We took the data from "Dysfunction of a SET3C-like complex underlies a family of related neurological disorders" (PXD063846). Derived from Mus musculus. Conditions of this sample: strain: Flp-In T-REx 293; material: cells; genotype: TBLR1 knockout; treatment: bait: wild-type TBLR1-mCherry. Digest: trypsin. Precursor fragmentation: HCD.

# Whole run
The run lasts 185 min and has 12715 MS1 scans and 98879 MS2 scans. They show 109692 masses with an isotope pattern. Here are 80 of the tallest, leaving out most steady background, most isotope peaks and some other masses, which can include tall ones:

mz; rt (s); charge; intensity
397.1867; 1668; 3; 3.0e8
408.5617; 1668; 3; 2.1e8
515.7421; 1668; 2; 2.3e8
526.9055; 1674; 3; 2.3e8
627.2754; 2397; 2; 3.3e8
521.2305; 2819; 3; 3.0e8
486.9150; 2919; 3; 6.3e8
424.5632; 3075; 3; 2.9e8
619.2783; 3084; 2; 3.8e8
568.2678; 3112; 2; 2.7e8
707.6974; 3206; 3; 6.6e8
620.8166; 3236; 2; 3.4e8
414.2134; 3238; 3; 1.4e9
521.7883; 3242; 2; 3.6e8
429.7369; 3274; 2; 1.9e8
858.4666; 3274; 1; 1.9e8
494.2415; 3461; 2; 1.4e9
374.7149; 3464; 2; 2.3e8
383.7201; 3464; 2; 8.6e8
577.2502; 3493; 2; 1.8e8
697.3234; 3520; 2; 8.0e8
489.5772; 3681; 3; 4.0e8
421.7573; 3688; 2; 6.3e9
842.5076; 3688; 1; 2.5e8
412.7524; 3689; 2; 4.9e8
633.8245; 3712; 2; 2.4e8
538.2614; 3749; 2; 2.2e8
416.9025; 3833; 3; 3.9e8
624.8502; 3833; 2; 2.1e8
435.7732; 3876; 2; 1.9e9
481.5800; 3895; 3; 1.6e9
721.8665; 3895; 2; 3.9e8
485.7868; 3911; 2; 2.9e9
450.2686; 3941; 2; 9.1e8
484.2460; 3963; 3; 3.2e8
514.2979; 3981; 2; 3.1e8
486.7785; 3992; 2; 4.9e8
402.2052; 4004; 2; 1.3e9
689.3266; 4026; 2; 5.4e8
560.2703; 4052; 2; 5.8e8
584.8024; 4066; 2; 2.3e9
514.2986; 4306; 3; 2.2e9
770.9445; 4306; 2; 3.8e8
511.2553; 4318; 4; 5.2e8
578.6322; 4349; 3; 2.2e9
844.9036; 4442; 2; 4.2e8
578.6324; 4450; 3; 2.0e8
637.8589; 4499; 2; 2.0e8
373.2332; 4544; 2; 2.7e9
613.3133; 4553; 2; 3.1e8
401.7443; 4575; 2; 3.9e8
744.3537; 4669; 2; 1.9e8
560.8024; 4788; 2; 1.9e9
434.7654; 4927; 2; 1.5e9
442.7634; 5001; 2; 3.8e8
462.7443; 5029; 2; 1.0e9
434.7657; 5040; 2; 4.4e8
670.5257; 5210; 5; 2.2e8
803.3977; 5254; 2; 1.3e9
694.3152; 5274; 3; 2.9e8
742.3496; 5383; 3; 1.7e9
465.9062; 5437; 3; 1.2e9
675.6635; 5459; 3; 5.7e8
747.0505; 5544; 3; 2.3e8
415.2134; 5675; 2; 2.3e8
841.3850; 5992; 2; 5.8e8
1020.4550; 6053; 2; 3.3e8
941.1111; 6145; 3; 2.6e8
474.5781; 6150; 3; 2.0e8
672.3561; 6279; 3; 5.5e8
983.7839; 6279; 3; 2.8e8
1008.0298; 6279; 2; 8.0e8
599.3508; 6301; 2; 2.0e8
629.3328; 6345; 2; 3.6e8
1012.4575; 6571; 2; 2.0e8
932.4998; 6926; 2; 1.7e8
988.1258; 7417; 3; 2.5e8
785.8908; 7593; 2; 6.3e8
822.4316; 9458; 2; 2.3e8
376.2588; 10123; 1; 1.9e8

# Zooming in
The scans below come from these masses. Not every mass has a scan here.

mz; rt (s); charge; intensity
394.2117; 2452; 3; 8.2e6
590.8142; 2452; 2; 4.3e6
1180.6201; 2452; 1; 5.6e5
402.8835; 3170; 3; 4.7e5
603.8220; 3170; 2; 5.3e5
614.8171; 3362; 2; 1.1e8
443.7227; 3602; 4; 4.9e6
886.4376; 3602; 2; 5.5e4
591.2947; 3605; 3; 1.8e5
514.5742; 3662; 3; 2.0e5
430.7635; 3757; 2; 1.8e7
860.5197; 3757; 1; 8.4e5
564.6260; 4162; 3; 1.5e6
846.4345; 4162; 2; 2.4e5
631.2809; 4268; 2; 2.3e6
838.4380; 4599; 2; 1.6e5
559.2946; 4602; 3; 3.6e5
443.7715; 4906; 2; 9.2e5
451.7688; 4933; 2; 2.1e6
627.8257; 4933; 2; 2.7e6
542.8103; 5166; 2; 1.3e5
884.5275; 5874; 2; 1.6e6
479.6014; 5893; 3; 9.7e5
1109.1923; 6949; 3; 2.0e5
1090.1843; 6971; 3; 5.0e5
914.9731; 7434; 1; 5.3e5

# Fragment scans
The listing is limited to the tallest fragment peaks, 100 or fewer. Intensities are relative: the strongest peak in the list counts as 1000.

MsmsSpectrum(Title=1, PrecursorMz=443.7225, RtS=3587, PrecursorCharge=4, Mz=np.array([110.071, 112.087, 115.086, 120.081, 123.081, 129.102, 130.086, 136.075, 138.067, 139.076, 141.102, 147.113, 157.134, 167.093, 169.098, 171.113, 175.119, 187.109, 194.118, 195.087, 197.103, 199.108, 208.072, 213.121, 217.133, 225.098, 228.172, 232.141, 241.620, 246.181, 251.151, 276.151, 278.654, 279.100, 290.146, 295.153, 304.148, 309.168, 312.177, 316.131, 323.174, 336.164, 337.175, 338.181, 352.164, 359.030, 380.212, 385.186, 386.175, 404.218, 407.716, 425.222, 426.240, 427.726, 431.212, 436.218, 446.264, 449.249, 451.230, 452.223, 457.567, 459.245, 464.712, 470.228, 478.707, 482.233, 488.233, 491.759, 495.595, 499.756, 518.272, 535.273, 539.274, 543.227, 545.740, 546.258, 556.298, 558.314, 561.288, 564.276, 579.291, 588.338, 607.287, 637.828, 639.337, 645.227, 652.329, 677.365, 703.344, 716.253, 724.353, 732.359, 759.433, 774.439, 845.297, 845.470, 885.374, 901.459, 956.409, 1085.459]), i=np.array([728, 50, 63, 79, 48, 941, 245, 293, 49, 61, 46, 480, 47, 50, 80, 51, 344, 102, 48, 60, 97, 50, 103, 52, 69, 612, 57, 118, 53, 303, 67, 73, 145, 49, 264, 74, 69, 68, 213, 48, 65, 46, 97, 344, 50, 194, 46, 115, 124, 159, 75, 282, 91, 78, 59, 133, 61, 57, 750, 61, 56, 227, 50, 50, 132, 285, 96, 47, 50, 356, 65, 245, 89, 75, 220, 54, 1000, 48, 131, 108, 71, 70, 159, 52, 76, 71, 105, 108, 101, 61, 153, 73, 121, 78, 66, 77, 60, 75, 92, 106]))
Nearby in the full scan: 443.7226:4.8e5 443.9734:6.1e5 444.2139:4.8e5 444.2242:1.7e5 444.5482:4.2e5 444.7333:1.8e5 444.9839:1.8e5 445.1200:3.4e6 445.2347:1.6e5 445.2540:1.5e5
Rank 1: SHLPTHLDPAM[+15.9949]PFHR
ID confidence: almost certain, 99%
Fragment annotation: imm. H 110.07, imm. R-NH3 112.09, imm. F 120.08, internal-PA-CO 141.10, internal-PA 169.10, internal-PT-CO 171.11, y1 175.12, a2 197.10, internal-PT 199.11, b2 225.10, internal-HL 251.15, y4++ 278.65, y2-NH3 295.15, y2 312.18, internal-PAM[+15.9949] 316.13, internal-PTH 336.16, b6++ 337.18, b3 338.18, y7-CH4SO++ 404.22, parent-CH4SO++++ 427.73, y7++ 436.22, internal-HLPT 449.25, b8++ 451.23, y3 459.25, b9++ 499.76, b5-H2O 518.27, b10++ 535.27, y4-NH3 539.27, y4 556.30, internal-PTHLD 564.28, y5-CH4SO 639.34, b8 901.46

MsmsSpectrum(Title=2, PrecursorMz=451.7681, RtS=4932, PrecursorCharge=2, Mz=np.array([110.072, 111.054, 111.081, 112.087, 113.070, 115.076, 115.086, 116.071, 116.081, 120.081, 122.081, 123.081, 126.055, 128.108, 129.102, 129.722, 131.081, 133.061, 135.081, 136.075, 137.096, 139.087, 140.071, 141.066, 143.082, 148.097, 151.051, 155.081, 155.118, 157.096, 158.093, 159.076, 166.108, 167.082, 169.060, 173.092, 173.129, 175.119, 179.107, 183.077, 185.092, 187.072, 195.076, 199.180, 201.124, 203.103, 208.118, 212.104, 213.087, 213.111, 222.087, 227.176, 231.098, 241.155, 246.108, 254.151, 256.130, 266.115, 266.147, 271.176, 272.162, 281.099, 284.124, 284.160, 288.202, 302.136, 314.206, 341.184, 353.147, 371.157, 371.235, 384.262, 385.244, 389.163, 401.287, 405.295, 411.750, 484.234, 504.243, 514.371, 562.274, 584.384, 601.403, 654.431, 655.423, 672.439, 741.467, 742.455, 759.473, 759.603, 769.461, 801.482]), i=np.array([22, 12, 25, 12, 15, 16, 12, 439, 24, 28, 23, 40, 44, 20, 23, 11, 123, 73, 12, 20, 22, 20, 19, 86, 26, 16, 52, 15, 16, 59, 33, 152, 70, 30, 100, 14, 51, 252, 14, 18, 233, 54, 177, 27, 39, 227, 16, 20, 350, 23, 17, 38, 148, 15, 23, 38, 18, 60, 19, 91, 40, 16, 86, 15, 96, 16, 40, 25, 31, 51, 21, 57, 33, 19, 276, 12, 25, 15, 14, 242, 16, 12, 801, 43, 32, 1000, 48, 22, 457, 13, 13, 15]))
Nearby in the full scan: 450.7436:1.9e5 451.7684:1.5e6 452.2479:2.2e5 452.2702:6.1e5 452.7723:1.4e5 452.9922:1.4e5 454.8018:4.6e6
Rank 1: [+42.0106]-TSASIILR
ID confidence: highly likely, 85%
Also possible: other [less likely, 15%]
Fragment annotation: imm. R-NH3 112.09, a1 116.07, internal-SA-CO 131.08, internal-SA-H2O 141.07, y1-NH3 158.09, internal-SA 159.08, internal-SI-CO 173.13, y1 175.12, internal-II-CO 199.18, internal-SI 201.12, a2 203.10, b2-H2O 213.09, internal-II 227.18, b2 231.10, internal-SAS 246.11, internal-ASI-H2O 254.15, y2-NH3 271.18, internal-ASI 272.16, b3-H2O 284.12, y2 288.20, b3 302.14, internal-SII 314.21, b4-H2O 371.16, y7-H2O++ 371.24, y3-NH3 384.26, internal-ASII 385.24, b4 389.16, y3 401.29, y4 514.37, y5 601.40, y6-H2O 654.43, y6 672.44, y7-H2O 741.47, y7 759.47

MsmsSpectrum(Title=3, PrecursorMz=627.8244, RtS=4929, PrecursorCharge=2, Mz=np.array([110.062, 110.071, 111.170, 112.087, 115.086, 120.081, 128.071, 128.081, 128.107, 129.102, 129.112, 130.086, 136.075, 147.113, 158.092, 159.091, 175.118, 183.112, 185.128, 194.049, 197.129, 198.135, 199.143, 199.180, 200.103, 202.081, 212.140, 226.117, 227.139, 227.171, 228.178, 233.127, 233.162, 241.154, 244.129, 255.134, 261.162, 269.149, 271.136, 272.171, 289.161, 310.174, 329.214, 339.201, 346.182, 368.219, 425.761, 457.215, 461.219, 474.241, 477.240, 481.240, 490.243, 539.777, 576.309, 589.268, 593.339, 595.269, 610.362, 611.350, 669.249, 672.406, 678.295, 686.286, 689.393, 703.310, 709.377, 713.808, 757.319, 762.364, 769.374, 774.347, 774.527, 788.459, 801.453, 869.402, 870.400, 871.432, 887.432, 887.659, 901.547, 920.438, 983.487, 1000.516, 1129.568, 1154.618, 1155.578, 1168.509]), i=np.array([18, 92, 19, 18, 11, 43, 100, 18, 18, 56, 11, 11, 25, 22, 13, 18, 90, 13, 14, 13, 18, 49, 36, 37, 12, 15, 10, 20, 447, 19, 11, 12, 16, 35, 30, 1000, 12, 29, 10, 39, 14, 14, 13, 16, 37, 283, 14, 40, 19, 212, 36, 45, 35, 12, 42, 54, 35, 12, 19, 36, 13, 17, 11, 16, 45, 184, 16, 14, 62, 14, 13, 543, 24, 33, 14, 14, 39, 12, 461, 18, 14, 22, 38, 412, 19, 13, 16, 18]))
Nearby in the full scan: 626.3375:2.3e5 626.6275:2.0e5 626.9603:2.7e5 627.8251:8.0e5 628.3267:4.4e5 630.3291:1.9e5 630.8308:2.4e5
Rank 1: [+26.0157]-VEIIANDQGNR
ID confidence: about even, 40%
Also possible: [+26.0157]-VEILANDQGNR [about even, 40%]; other [less likely, 20%]
Fragment annotation (best match): imm. R-NH3 112.09, imm. R 129.11, y1-NH3 158.09, y1 175.12, internal-IA 185.13, a2 227.14, b2 255.13, y2 289.16, y3 346.18, b3 368.22, y4-NH3 457.22, y4 474.24, y5 589.27, y6-NH3 686.29, y6 703.31, y7-NH3 757.32, y7 774.35, y8-NH3 870.40, y8 887.43, y9-NH3 983.49, y9 1000.52, y10 1129.57

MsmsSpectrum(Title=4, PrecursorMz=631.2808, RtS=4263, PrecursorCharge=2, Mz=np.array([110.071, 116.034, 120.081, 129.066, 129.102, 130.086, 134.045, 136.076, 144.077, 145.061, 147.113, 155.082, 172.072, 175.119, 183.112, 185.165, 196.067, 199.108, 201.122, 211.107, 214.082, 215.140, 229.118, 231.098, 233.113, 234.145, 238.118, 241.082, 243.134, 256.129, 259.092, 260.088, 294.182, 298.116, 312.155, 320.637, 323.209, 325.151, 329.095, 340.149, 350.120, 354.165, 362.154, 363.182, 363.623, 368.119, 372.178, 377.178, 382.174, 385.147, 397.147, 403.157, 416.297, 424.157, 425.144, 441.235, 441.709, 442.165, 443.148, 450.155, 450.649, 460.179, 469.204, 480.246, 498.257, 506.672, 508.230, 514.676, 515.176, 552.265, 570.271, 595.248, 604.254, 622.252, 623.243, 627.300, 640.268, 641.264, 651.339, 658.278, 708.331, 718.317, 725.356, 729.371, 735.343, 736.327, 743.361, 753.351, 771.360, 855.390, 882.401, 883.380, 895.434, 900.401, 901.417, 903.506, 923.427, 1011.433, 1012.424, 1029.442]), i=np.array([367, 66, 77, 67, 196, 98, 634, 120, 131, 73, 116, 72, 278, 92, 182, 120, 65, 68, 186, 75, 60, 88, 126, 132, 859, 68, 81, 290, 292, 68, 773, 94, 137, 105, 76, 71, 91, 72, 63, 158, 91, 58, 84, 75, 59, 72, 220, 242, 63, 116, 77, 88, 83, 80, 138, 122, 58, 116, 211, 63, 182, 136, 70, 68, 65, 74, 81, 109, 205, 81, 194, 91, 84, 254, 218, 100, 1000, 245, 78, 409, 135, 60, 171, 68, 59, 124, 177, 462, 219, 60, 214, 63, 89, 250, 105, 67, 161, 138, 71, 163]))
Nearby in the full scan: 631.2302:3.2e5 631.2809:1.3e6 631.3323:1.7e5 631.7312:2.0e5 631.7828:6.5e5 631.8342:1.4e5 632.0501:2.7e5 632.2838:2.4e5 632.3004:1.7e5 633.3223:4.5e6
Rank 1: [+43.0058]-GASGSGPTIEEVD
ID confidence: less likely, 35%
Also possible: other [more likely than not, 65%]
Fragment annotation: y1-H2O 116.03, y1 134.05, a2 144.08, b2 172.07, y2 233.11, internal-GPT-H2O 238.12, internal-GPT 256.13, b4-H2O 298.12, internal-IEE-H2O 354.17, y3 362.15, internal-IEE 372.18, b5-H2O 385.15, b5 403.16, internal-PTIE 441.24, b6-H2O 442.17, b6 460.18, b8-H2O 640.27, b8 658.28, b9-H2O 753.35, b9 771.36, b10-H2O 882.40, b10 900.40, b11-H2O 1011.43, b11 1029.44

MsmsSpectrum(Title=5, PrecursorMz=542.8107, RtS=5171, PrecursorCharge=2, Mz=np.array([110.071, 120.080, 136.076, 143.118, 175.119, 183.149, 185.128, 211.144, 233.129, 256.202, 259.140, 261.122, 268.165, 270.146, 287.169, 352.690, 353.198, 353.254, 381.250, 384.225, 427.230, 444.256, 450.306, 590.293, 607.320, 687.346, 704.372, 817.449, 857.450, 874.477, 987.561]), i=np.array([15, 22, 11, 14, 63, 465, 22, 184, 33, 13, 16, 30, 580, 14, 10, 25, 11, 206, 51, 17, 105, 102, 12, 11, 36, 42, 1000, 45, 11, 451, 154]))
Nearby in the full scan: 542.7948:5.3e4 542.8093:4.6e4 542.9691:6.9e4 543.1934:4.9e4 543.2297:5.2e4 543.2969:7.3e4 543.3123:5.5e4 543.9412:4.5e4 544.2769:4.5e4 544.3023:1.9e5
Rank 1: PLGLPYPATR
ID confidence: almost certain, 99%
Fragment annotation: imm. Y 136.08, y1 175.12, a2 183.15, b2 211.14, internal-PY-CO 233.13, y2-NH3 259.14, internal-PY 261.12, b3 268.17, internal-PAT 270.15, y6++ 352.69, a4 353.25, b4 381.25, y4-NH3 427.23, y4 444.26, y5-NH3 590.29, y5 607.32, y6-NH3 687.35, y6 704.37, y7 817.45, y8-NH3 857.45, y8 874.48, y9 987.56

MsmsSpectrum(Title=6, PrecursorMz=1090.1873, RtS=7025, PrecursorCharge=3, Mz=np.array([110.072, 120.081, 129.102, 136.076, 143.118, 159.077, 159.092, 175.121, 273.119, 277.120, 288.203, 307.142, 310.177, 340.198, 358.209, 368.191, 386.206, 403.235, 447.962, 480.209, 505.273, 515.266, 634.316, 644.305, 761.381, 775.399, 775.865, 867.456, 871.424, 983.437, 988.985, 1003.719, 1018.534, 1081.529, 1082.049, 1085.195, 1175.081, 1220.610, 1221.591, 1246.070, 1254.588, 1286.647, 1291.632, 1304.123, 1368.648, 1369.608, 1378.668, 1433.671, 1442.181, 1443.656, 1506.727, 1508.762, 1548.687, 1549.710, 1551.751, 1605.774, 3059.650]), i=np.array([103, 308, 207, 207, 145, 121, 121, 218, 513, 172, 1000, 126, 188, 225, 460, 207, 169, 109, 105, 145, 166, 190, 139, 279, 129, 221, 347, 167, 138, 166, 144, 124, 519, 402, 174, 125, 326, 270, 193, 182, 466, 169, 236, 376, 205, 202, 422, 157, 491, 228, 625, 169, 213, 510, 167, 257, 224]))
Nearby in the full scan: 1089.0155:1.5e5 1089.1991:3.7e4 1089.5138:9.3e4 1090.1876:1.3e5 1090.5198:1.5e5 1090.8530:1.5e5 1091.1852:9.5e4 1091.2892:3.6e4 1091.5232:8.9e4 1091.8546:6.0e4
Rank 1: GTGGIFEVC[+57.0215]WNAAGDKVGASASDGSVC[+57.0215]VLDLR
ID confidence: almost certain, 99%
Fragment annotation: imm. F 120.08, b2 159.08, imm. W 159.09, y1 175.12, b4 273.12, internal-FE 277.12, y2 288.20, a5 358.21, b5-H2O 368.19, b5 386.21, y3 403.24, b6-H2O 515.27, b7-H2O 644.31, b8 761.38, y6 775.40, y17++ 867.46, y20++ 988.99, y9 1018.53, y22++ 1081.53, y11 1220.61, y24-NH3++ 1246.07, y24++ 1254.59, y12 1291.63, y25++ 1304.12, y26++ 1368.65, y13 1378.67, b29++ 1433.67, y27++ 1442.18, y15 1506.73, y16 1605.77

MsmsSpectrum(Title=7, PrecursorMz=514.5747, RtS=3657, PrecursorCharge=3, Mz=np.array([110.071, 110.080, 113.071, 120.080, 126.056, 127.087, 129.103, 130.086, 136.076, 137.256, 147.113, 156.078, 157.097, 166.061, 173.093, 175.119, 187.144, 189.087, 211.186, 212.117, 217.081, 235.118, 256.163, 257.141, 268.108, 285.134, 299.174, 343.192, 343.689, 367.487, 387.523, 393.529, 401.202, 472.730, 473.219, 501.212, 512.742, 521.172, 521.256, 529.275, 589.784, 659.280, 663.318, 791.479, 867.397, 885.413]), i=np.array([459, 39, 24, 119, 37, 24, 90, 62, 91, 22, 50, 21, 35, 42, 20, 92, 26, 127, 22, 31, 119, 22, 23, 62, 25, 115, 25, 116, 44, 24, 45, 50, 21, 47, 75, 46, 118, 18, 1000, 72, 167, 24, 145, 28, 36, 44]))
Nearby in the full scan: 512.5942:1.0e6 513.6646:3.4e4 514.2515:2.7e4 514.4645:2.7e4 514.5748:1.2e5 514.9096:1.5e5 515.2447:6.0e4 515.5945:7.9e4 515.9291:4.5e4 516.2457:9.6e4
Rank 1: SEFHPGSDRPQER
ID confidence: almost certain, 99%
Fragment annotation: imm. H 110.07, imm. F 120.08, y1 175.12, a2 189.09, b2 217.08, internal-HP 235.12, internal-FH-CO 257.14, internal-FH 285.13, y5++ 343.19, y10+++ 393.53, y8++ 472.73, b4 501.21, y9-NH3++ 512.74, y9++ 521.26, y4 529.28, y10++ 589.78, y11++ 663.32

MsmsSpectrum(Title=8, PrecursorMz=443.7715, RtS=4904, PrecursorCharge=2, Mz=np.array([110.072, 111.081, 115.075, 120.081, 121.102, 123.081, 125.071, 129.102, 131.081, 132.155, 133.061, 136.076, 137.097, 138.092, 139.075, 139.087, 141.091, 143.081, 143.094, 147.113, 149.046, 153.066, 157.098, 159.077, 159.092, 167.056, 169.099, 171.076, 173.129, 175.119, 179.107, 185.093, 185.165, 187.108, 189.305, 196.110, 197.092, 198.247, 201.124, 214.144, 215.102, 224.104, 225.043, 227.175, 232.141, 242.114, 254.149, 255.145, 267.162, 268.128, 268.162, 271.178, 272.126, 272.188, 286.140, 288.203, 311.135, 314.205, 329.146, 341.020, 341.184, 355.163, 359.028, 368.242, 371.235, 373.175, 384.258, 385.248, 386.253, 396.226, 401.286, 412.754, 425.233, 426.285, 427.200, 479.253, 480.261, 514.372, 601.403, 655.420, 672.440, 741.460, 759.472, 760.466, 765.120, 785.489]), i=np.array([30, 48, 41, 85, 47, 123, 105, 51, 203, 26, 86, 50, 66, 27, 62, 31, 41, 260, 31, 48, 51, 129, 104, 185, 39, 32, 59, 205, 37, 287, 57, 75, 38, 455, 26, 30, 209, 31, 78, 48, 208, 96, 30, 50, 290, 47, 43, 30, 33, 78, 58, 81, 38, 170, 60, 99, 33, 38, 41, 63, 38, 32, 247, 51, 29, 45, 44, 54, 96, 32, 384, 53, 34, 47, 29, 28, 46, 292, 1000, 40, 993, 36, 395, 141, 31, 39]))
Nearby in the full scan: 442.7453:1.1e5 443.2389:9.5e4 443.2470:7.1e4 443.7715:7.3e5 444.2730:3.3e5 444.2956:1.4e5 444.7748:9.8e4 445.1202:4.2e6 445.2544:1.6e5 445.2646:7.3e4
Against scan 2, the neutral mass is about 15.99 Da lighter. The peaks in common include scan 2's y1, y2, y3, y4, y5, y6 and y7. Moved by the same mass: that scan's b2 to 215.10, b3 to 286.14, b4 to 373.18.
Rank 1: [+26.0157]-TSASIILR
ID confidence: highly likely, 85%
Also possible: other [less likely, 15%]
Fragment annotation: internal-SA-CO 131.08, internal-SA 159.08, internal-SI-CO 173.13, y1 175.12, a2 187.11, b2-H2O 197.09, internal-SI 201.12, b2 215.10, internal-II 227.18, b3-H2O 268.13, y2-NH3 271.18, b3 286.14, y2 288.20, internal-SII 314.21, b4-H2O 355.16, y7-H2O++ 371.24, b4 373.18, y3-NH3 384.26, y3 401.29, y4 514.37, y5 601.40, y6-NH3 655.42, y6 672.44, y7-H2O 741.46, y7 759.47

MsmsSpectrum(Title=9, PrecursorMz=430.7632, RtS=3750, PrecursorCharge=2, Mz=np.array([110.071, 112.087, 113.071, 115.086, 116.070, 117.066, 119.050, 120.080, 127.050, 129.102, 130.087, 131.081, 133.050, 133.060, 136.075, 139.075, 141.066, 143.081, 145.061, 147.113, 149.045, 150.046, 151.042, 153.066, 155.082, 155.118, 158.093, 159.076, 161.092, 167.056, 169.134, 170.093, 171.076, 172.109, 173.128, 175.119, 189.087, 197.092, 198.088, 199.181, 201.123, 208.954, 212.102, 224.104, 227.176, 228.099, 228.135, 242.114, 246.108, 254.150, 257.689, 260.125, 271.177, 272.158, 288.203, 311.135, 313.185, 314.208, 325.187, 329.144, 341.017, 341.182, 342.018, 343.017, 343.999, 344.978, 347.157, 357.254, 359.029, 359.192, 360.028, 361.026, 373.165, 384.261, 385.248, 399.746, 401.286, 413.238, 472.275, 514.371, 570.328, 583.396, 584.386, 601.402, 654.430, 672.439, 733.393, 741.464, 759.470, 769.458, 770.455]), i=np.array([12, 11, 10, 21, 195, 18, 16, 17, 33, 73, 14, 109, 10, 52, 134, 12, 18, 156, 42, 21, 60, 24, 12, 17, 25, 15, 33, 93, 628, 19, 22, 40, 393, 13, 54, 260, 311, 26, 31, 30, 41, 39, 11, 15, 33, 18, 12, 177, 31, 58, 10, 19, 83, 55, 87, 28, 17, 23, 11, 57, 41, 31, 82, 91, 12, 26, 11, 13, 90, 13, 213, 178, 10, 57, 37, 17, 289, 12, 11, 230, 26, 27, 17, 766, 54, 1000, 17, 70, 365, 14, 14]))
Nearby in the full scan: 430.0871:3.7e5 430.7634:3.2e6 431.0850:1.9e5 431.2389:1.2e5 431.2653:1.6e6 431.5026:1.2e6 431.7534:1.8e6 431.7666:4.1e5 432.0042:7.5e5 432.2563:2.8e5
Against scan 8, this peptide measures about 26.02 Da lighter. The peaks in common include that scan's y1, y2, y3, y4, y5, y6 and y7. Shifted by that mass: that scan's b2 to 189.09, b3 to 260.13, b4 to 347.16.
Rank 1: TSASIILR
ID confidence: almost certain, 99%
Fragment annotation: imm. R-NH3 112.09, internal-SA-CO 131.08, internal-SA-H2O 141.07, y1-NH3 158.09, internal-SA 159.08, a2 161.09, b2-H2O 171.08, internal-SI-CO 173.13, y1 175.12, b2 189.09, internal-II-CO 199.18, internal-SI 201.12, internal-II 227.18, internal-SAS-H2O 228.10, b3-H2O 242.11, internal-SAS 246.11, internal-ASI-H2O 254.15, y4++ 257.69, b3 260.13, y2-NH3 271.18, internal-ASI 272.16, y2 288.20, internal-SII 314.21, b4-H2O 329.14, b4 347.16, internal-SASI 359.19, y3-NH3 384.26, y3 401.29, y4 514.37, y5-H2O 583.40, y5 601.40, y6-H2O 654.43, y6 672.44, y7-H2O 741.46, y7 759.47

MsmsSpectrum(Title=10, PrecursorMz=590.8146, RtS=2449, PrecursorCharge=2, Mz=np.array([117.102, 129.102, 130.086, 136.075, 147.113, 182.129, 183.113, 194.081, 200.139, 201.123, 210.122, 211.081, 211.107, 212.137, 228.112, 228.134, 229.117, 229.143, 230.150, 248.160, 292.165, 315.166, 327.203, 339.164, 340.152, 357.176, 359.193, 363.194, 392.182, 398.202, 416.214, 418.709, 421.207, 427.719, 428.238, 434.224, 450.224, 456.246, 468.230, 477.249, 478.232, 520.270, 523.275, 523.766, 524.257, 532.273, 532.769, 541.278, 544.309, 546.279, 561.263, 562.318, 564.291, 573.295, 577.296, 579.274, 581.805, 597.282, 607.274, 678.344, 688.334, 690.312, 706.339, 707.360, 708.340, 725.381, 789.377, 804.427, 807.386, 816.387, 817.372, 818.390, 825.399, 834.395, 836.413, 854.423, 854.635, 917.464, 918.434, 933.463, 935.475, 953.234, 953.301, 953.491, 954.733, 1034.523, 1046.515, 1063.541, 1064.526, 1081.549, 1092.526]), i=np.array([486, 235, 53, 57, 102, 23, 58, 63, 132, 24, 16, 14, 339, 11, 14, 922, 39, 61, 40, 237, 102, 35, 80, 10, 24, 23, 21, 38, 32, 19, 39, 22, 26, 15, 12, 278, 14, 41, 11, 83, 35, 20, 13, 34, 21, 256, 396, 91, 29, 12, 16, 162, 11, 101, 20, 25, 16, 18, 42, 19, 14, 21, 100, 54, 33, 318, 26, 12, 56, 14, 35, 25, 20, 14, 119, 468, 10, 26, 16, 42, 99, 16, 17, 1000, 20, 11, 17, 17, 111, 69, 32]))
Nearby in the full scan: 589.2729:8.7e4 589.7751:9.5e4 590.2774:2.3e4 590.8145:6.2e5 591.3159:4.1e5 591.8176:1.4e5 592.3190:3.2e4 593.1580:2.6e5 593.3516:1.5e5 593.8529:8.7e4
Rank 1: VQVEYKGETK
ID confidence: almost certain, 99%
Fragment annotation: y1-H2O 129.10, y1-NH3 130.09, imm. Y 136.08, y1 147.11, a2 200.14, internal-VE-CO 201.12, b2-H2O 210.12, b2-NH3 211.11, b2 228.13, internal-VE 229.12, y2-H2O 230.15, y2 248.16, internal-YK 292.17, internal-KGE 315.17, b3 327.20, internal-QVE-H2O 339.16, internal-QVE 357.18, y3-H2O 359.19, y6++ 363.19, internal-VEY 392.18, y4-H2O 416.21, y7-H2O++ 418.71, internal-EYK 421.21, y7++ 427.72, y4 434.22, b4 456.25, y8++ 477.25, internal-EYKG 478.23, y9-H2O++ 532.27, y9-NH3++ 532.77, y9++ 541.28, y5-H2O 544.31, y5 562.32, parent-H2O++ 581.81, y6 725.38, b7 804.43, y7-H2O 836.41, y7 854.42, b8 933.46, y8-H2O 935.48, y8 953.49, y9-H2O 1063.54, y9-NH3 1064.53, y9 1081.55

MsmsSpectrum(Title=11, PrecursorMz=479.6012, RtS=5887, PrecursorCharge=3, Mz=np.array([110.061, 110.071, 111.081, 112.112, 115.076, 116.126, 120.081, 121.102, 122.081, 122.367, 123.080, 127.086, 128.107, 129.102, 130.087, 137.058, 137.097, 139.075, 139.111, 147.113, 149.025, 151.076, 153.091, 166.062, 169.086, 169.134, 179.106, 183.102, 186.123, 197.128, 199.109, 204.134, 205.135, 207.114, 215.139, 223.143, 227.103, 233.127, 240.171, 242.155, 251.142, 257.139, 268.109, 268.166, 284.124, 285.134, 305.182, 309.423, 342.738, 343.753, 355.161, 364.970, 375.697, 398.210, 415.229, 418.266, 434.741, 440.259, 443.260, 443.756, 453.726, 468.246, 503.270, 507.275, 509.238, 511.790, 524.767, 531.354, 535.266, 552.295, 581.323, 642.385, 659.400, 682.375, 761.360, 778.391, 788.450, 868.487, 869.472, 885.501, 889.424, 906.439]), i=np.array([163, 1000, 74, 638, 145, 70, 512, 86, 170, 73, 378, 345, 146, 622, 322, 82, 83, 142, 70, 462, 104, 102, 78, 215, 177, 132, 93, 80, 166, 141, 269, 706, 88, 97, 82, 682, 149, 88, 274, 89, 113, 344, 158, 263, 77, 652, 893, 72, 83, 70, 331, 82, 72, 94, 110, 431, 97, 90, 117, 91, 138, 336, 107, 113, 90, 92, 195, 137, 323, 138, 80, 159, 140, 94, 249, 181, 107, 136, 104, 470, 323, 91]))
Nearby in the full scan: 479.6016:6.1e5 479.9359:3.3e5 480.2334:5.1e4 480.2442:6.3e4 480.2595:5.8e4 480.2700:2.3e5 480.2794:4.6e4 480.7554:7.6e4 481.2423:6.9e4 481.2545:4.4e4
Rank 1: [+26.0157]-QLFHPEQLITGK
ID confidence: about even, 60%
Also possible: [+26.0157]-QIFHPEQLITGK [less likely, 5%]; other [less likely, 35%]
Fragment annotation (best match): imm. H 110.07, imm. F 120.08, a1 127.09, y1-H2O 129.10, y1-NH3 130.09, y1 147.11, y2-H2O 186.12, internal-IT-H2O 197.13, internal-PE-CO 199.11, y2 204.13, internal-IT 215.14, internal-PE 227.10, a2 240.17, b2-NH3 251.14, internal-FH-CO 257.14, b2 268.17, internal-FH 285.13, y3 305.18, internal-PEQ 355.16, b3-NH3 398.21, b3 415.23, y4 418.27, y8-NH3++ 434.74, y8++ 443.26, b7++ 453.73, internal-PEQL 468.25, y9-NH3++ 503.27, y9++ 511.79, y5 531.35, b4-NH3 535.27, b4 552.30, y6-NH3 642.39, y6 659.40, internal-PEQLIT 682.38, b6-NH3 761.36, b6 778.39, y7 788.45, y8-NH3 868.49, y8 885.50, b7-NH3 889.42, b7 906.44

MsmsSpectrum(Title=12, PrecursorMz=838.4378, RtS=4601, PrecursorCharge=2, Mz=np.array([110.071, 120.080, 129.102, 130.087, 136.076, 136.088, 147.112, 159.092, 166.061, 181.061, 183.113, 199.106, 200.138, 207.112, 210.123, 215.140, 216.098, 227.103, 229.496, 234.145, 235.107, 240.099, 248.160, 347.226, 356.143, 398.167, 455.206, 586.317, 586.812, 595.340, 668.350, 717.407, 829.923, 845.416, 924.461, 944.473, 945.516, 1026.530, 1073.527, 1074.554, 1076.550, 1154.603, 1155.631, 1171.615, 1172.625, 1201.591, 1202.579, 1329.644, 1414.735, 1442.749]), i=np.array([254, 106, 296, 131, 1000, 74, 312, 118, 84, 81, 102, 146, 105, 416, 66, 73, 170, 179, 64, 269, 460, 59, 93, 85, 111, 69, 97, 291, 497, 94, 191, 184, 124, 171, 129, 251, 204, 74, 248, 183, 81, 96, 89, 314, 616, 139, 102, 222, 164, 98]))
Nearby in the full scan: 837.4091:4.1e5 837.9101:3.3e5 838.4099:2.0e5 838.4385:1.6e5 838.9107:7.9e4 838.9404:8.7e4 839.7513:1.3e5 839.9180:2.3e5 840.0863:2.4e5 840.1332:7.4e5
Rank 1: VDREITMVEQQISK
ID confidence: almost certain, 99%
Fragment annotation: y1-H2O 129.10, y1-NH3 130.09, y1 147.11, y2 234.15, y3 347.23, y5-NH3 586.32, parent-NH3++ 829.92, b7 845.42, b8 944.47, b9 1073.53, b10 1201.59, b11 1329.64, a12 1414.74, b12 1442.75

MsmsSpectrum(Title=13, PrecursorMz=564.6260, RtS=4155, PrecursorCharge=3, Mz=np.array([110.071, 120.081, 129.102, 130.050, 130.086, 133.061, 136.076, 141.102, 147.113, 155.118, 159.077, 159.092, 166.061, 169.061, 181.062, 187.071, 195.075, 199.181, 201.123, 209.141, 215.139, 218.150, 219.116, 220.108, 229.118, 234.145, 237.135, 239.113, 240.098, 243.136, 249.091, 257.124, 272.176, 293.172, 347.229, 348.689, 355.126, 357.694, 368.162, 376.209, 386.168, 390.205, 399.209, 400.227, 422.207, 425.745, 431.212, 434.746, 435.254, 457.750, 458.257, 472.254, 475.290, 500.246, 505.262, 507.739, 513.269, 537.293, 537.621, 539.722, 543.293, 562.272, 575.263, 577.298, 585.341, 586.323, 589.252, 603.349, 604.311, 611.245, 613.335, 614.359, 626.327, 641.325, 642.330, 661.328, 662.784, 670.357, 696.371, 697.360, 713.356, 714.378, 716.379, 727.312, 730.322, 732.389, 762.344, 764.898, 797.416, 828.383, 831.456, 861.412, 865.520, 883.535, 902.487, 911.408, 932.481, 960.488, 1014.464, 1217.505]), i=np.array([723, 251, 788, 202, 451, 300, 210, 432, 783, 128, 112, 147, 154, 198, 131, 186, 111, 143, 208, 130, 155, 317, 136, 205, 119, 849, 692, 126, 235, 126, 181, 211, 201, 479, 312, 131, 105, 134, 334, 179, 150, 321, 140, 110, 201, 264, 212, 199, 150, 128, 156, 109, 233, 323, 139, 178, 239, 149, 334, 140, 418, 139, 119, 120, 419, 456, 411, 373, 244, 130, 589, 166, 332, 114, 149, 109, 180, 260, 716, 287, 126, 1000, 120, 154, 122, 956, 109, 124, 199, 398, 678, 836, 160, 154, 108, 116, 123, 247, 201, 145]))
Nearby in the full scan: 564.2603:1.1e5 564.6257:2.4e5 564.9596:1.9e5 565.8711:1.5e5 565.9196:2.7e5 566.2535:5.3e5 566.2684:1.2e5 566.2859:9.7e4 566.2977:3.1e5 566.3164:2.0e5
Compared with scan 12, this peptide measures about 16.00 Da heavier. Shared peaks include scan 12's y1, y2 and y3. Moved by the same mass: scan 12's b7 to 861.41, b8 to 960.49.
Rank 1: VDREITM[+15.9949]VEQQISK
ID confidence: almost certain, 99%
Fragment annotation: y1-H2O 129.10, y1-NH3 130.09, y1 147.11, internal-IS 201.12, internal-IT 215.14, internal-VE 229.12, y2 234.15, internal-EI 243.14, internal-TM[+15.9949] 249.09, internal-QQ 257.12, y5-H2O++ 293.17, y3 347.23, b6-H2O++ 348.69, b6++ 357.69, internal-EQQ 386.17, b7-H2O++ 422.21, b7++ 431.21, y4-NH3 458.26, a4 472.25, y4 475.29, b4 500.25, parent-CH4SO+++ 543.29, y5-H2O 585.34, y5-NH3 586.32, y5 603.35, b5 613.34, y11++ 661.33, b6-H2O 696.37, b6-NH3 697.36, b6 714.38, y6 732.39, b7-CH4SO 797.42, y7 831.46, b7 861.41, b8 960.49

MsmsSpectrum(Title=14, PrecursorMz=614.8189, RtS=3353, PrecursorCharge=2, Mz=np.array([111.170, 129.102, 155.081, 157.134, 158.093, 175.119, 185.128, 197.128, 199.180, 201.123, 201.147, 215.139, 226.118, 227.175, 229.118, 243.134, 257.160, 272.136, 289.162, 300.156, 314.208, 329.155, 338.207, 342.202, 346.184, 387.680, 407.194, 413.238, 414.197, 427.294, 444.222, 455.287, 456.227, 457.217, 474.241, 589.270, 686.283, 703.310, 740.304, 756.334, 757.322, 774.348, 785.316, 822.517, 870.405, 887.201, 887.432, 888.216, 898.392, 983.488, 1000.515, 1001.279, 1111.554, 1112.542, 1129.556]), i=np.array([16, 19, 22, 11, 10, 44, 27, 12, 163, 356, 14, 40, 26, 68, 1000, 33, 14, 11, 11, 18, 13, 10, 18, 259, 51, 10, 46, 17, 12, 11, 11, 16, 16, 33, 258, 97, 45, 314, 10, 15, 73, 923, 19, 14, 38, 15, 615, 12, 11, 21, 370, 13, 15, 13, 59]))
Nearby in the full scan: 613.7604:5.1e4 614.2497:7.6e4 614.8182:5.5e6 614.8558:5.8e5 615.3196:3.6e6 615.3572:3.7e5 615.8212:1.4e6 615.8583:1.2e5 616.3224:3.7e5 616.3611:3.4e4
Rank 1: VEIIANDQGNR
ID confidence: more likely than not, 70%
Also possible: VEILANDQGNR [less likely, 25%]
Fragment annotation (best match): internal-IA-CO 157.13, y1-NH3 158.09, y1 175.12, internal-IA 185.13, internal-II-CO 199.18, a2 201.12, internal-EI-CO 215.14, internal-II 227.18, b2 229.12, internal-EI 243.13, y2-NH3 272.14, y2 289.16, a3 314.21, y3-NH3 329.16, b3 342.20, y3 346.18, y7++ 387.68, internal-IAND 414.20, a4 427.29, y8++ 444.22, b4 455.29, y4-NH3 457.22, y4 474.24, y5 589.27, y6-NH3 686.28, y6 703.31, y7-H2O 756.33, y7-NH3 757.32, y7 774.35, y8-NH3 870.41, y8 887.43, y9-NH3 983.49, y9 1000.52, y10-H2O 1111.55, y10-NH3 1112.54, y10 1129.56

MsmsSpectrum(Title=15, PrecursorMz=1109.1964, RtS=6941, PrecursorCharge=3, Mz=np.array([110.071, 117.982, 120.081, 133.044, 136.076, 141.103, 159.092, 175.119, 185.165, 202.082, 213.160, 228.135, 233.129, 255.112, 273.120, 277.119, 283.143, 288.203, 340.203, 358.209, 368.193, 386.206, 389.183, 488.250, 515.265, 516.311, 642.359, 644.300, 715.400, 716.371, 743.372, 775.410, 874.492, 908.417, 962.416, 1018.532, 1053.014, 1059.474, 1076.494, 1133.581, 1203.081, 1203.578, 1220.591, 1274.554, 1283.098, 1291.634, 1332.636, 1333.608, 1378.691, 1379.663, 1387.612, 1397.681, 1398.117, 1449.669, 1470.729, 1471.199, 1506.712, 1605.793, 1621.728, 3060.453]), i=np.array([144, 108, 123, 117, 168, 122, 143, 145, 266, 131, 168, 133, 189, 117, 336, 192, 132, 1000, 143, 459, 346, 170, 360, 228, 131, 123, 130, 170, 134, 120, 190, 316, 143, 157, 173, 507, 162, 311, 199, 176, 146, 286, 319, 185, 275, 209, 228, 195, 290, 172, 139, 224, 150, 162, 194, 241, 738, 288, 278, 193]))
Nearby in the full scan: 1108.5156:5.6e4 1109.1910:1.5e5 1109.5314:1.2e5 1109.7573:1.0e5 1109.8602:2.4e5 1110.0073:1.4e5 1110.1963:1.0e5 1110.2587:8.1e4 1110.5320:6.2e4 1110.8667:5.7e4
Relative to scan 6, this peptide measures about 57.03 Da heavier. Recurring here: scan 6's y1, y2, y6, y9, y11, y12, y15 and y16. Moved by the same mass, divided by the ion's charge: scan 6's y24++ to 1283.10, y25++ to 1332.64.
Rank 1: GTGGIFEVC[+57.0215]WNAAGDK[+57.0215]VGASASDGSVC[+57.0215]VLDLR
ID confidence: about even, 55%
Also possible: GTGGIFEVC[+57.0215]WNAAGD[+57.0215]KVGASASDGSVC[+57.0215]VLDLR [less likely, 20%]; other [less likely, 25%]
Fragment annotation (best match): imm. F 120.08, imm. C(cam) 133.04, imm. W 159.09, y1 175.12, internal-VL-CO 185.17, internal-VL 213.16, internal-GGI 228.14, b4-H2O 255.11, b4 273.12, internal-FE 277.12, y2 288.20, a5 358.21, b5-H2O 368.19, b5 386.21, b6-H2O 515.27, y4 516.31, b7-H2O 644.30, b8-H2O 743.37, y6 775.41, y7 874.49, y9 1018.53, y21++ 1053.01, y10 1133.58, y23++ 1203.08, y11-NH3 1203.58, y11 1220.59, b12-H2O 1274.55, y24++ 1283.10, y12 1291.63, y25++ 1332.64, y15 1506.71, y16 1605.79

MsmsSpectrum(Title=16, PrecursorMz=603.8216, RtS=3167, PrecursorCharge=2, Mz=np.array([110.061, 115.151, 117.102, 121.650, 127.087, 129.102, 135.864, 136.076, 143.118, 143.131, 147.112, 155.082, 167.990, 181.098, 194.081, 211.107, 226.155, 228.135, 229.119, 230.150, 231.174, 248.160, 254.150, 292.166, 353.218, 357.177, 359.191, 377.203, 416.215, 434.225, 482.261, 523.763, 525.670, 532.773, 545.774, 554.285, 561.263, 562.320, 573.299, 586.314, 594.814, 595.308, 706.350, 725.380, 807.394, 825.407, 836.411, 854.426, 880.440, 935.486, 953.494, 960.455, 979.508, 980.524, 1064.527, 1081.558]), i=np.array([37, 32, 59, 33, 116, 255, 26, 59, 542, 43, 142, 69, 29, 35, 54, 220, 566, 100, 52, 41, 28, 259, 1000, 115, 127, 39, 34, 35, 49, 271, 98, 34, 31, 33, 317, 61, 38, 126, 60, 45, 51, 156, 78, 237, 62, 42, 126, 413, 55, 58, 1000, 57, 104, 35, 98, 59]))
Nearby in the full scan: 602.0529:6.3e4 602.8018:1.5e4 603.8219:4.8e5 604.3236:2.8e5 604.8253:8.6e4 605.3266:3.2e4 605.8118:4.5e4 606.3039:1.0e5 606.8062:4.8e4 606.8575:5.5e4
Relative to scan 10, the neutral mass is about 26.01 Da heavier. Shared peaks include that scan's y1, y2, y4, y5, y6, y7, y8 and y9. Shifted by that mass: scan 10's b2 to 254.15, b3 to 353.22, b4 to 482.26.
Rank 1: [+26.0157]-VQVEYKGETK
ID confidence: highly likely, 90%
Fragment annotation: y1-H2O 129.10, imm. Y 136.08, y1 147.11, internal-VE-H2O 211.11, a2 226.16, internal-QV 228.14, internal-VE 229.12, y2-H2O 230.15, y2 248.16, b2 254.15, internal-YK 292.17, b3 353.22, internal-QVE 357.18, y3-H2O 359.19, y3 377.20, y4-H2O 416.22, y4 434.23, b4 482.26, y5 562.32, parent-H2O++ 594.81, parent-NH3++ 595.31, y6 725.38, y7-H2O 836.41, y7 854.43, y8-H2O 935.49, y8 953.49, y9-NH3 1064.53, y9 1081.56

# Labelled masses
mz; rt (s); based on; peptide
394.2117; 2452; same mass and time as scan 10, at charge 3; VQVEYKGETK
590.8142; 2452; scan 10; VQVEYKGETK
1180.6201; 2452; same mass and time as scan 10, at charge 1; VQVEYKGETK
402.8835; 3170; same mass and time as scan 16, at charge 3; [+26.0157]-VQVEYKGETK
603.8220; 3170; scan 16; [+26.0157]-VQVEYKGETK
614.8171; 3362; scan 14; VEIIANDQGNR (I or L uncertain)
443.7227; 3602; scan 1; SHLPTHLDPAM[+15.9949]PFHR
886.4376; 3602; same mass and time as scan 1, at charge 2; SHLPTHLDPAM[+15.9949]PFHR
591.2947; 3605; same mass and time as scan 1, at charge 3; SHLPTHLDPAM[+15.9949]PFHR
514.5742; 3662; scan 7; SEFHPGSDRPQER
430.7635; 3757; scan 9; TSASIILR
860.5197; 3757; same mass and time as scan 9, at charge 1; TSASIILR
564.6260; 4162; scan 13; VDREITM[+15.9949]VEQQISK
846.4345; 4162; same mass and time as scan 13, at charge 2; VDREITM[+15.9949]VEQQISK
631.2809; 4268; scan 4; [+43.0058]-GASGSGPTIEEVD (only a guess)
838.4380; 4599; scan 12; VDREITMVEQQISK
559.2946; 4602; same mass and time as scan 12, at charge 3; VDREITMVEQQISK
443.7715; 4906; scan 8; [+26.0157]-TSASIILR
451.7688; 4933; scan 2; [+42.0106]-TSASIILR
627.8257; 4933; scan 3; [+26.0157]-VEIIANDQGNR (I or L uncertain)
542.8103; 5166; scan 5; PLGLPYPATR
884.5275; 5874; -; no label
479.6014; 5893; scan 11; [+26.0157]-QLFHPEQLITGK (uncertain)
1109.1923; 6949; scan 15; GTGGIFEVC[+57.0215]WNAAGDK[+57.0215]VGASASDGSVC[+57.0215]VLDLR (uncertain)
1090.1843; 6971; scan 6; GTGGIFEVC[+57.0215]WNAAGDKVGASASDGSVC[+57.0215]VLDLR
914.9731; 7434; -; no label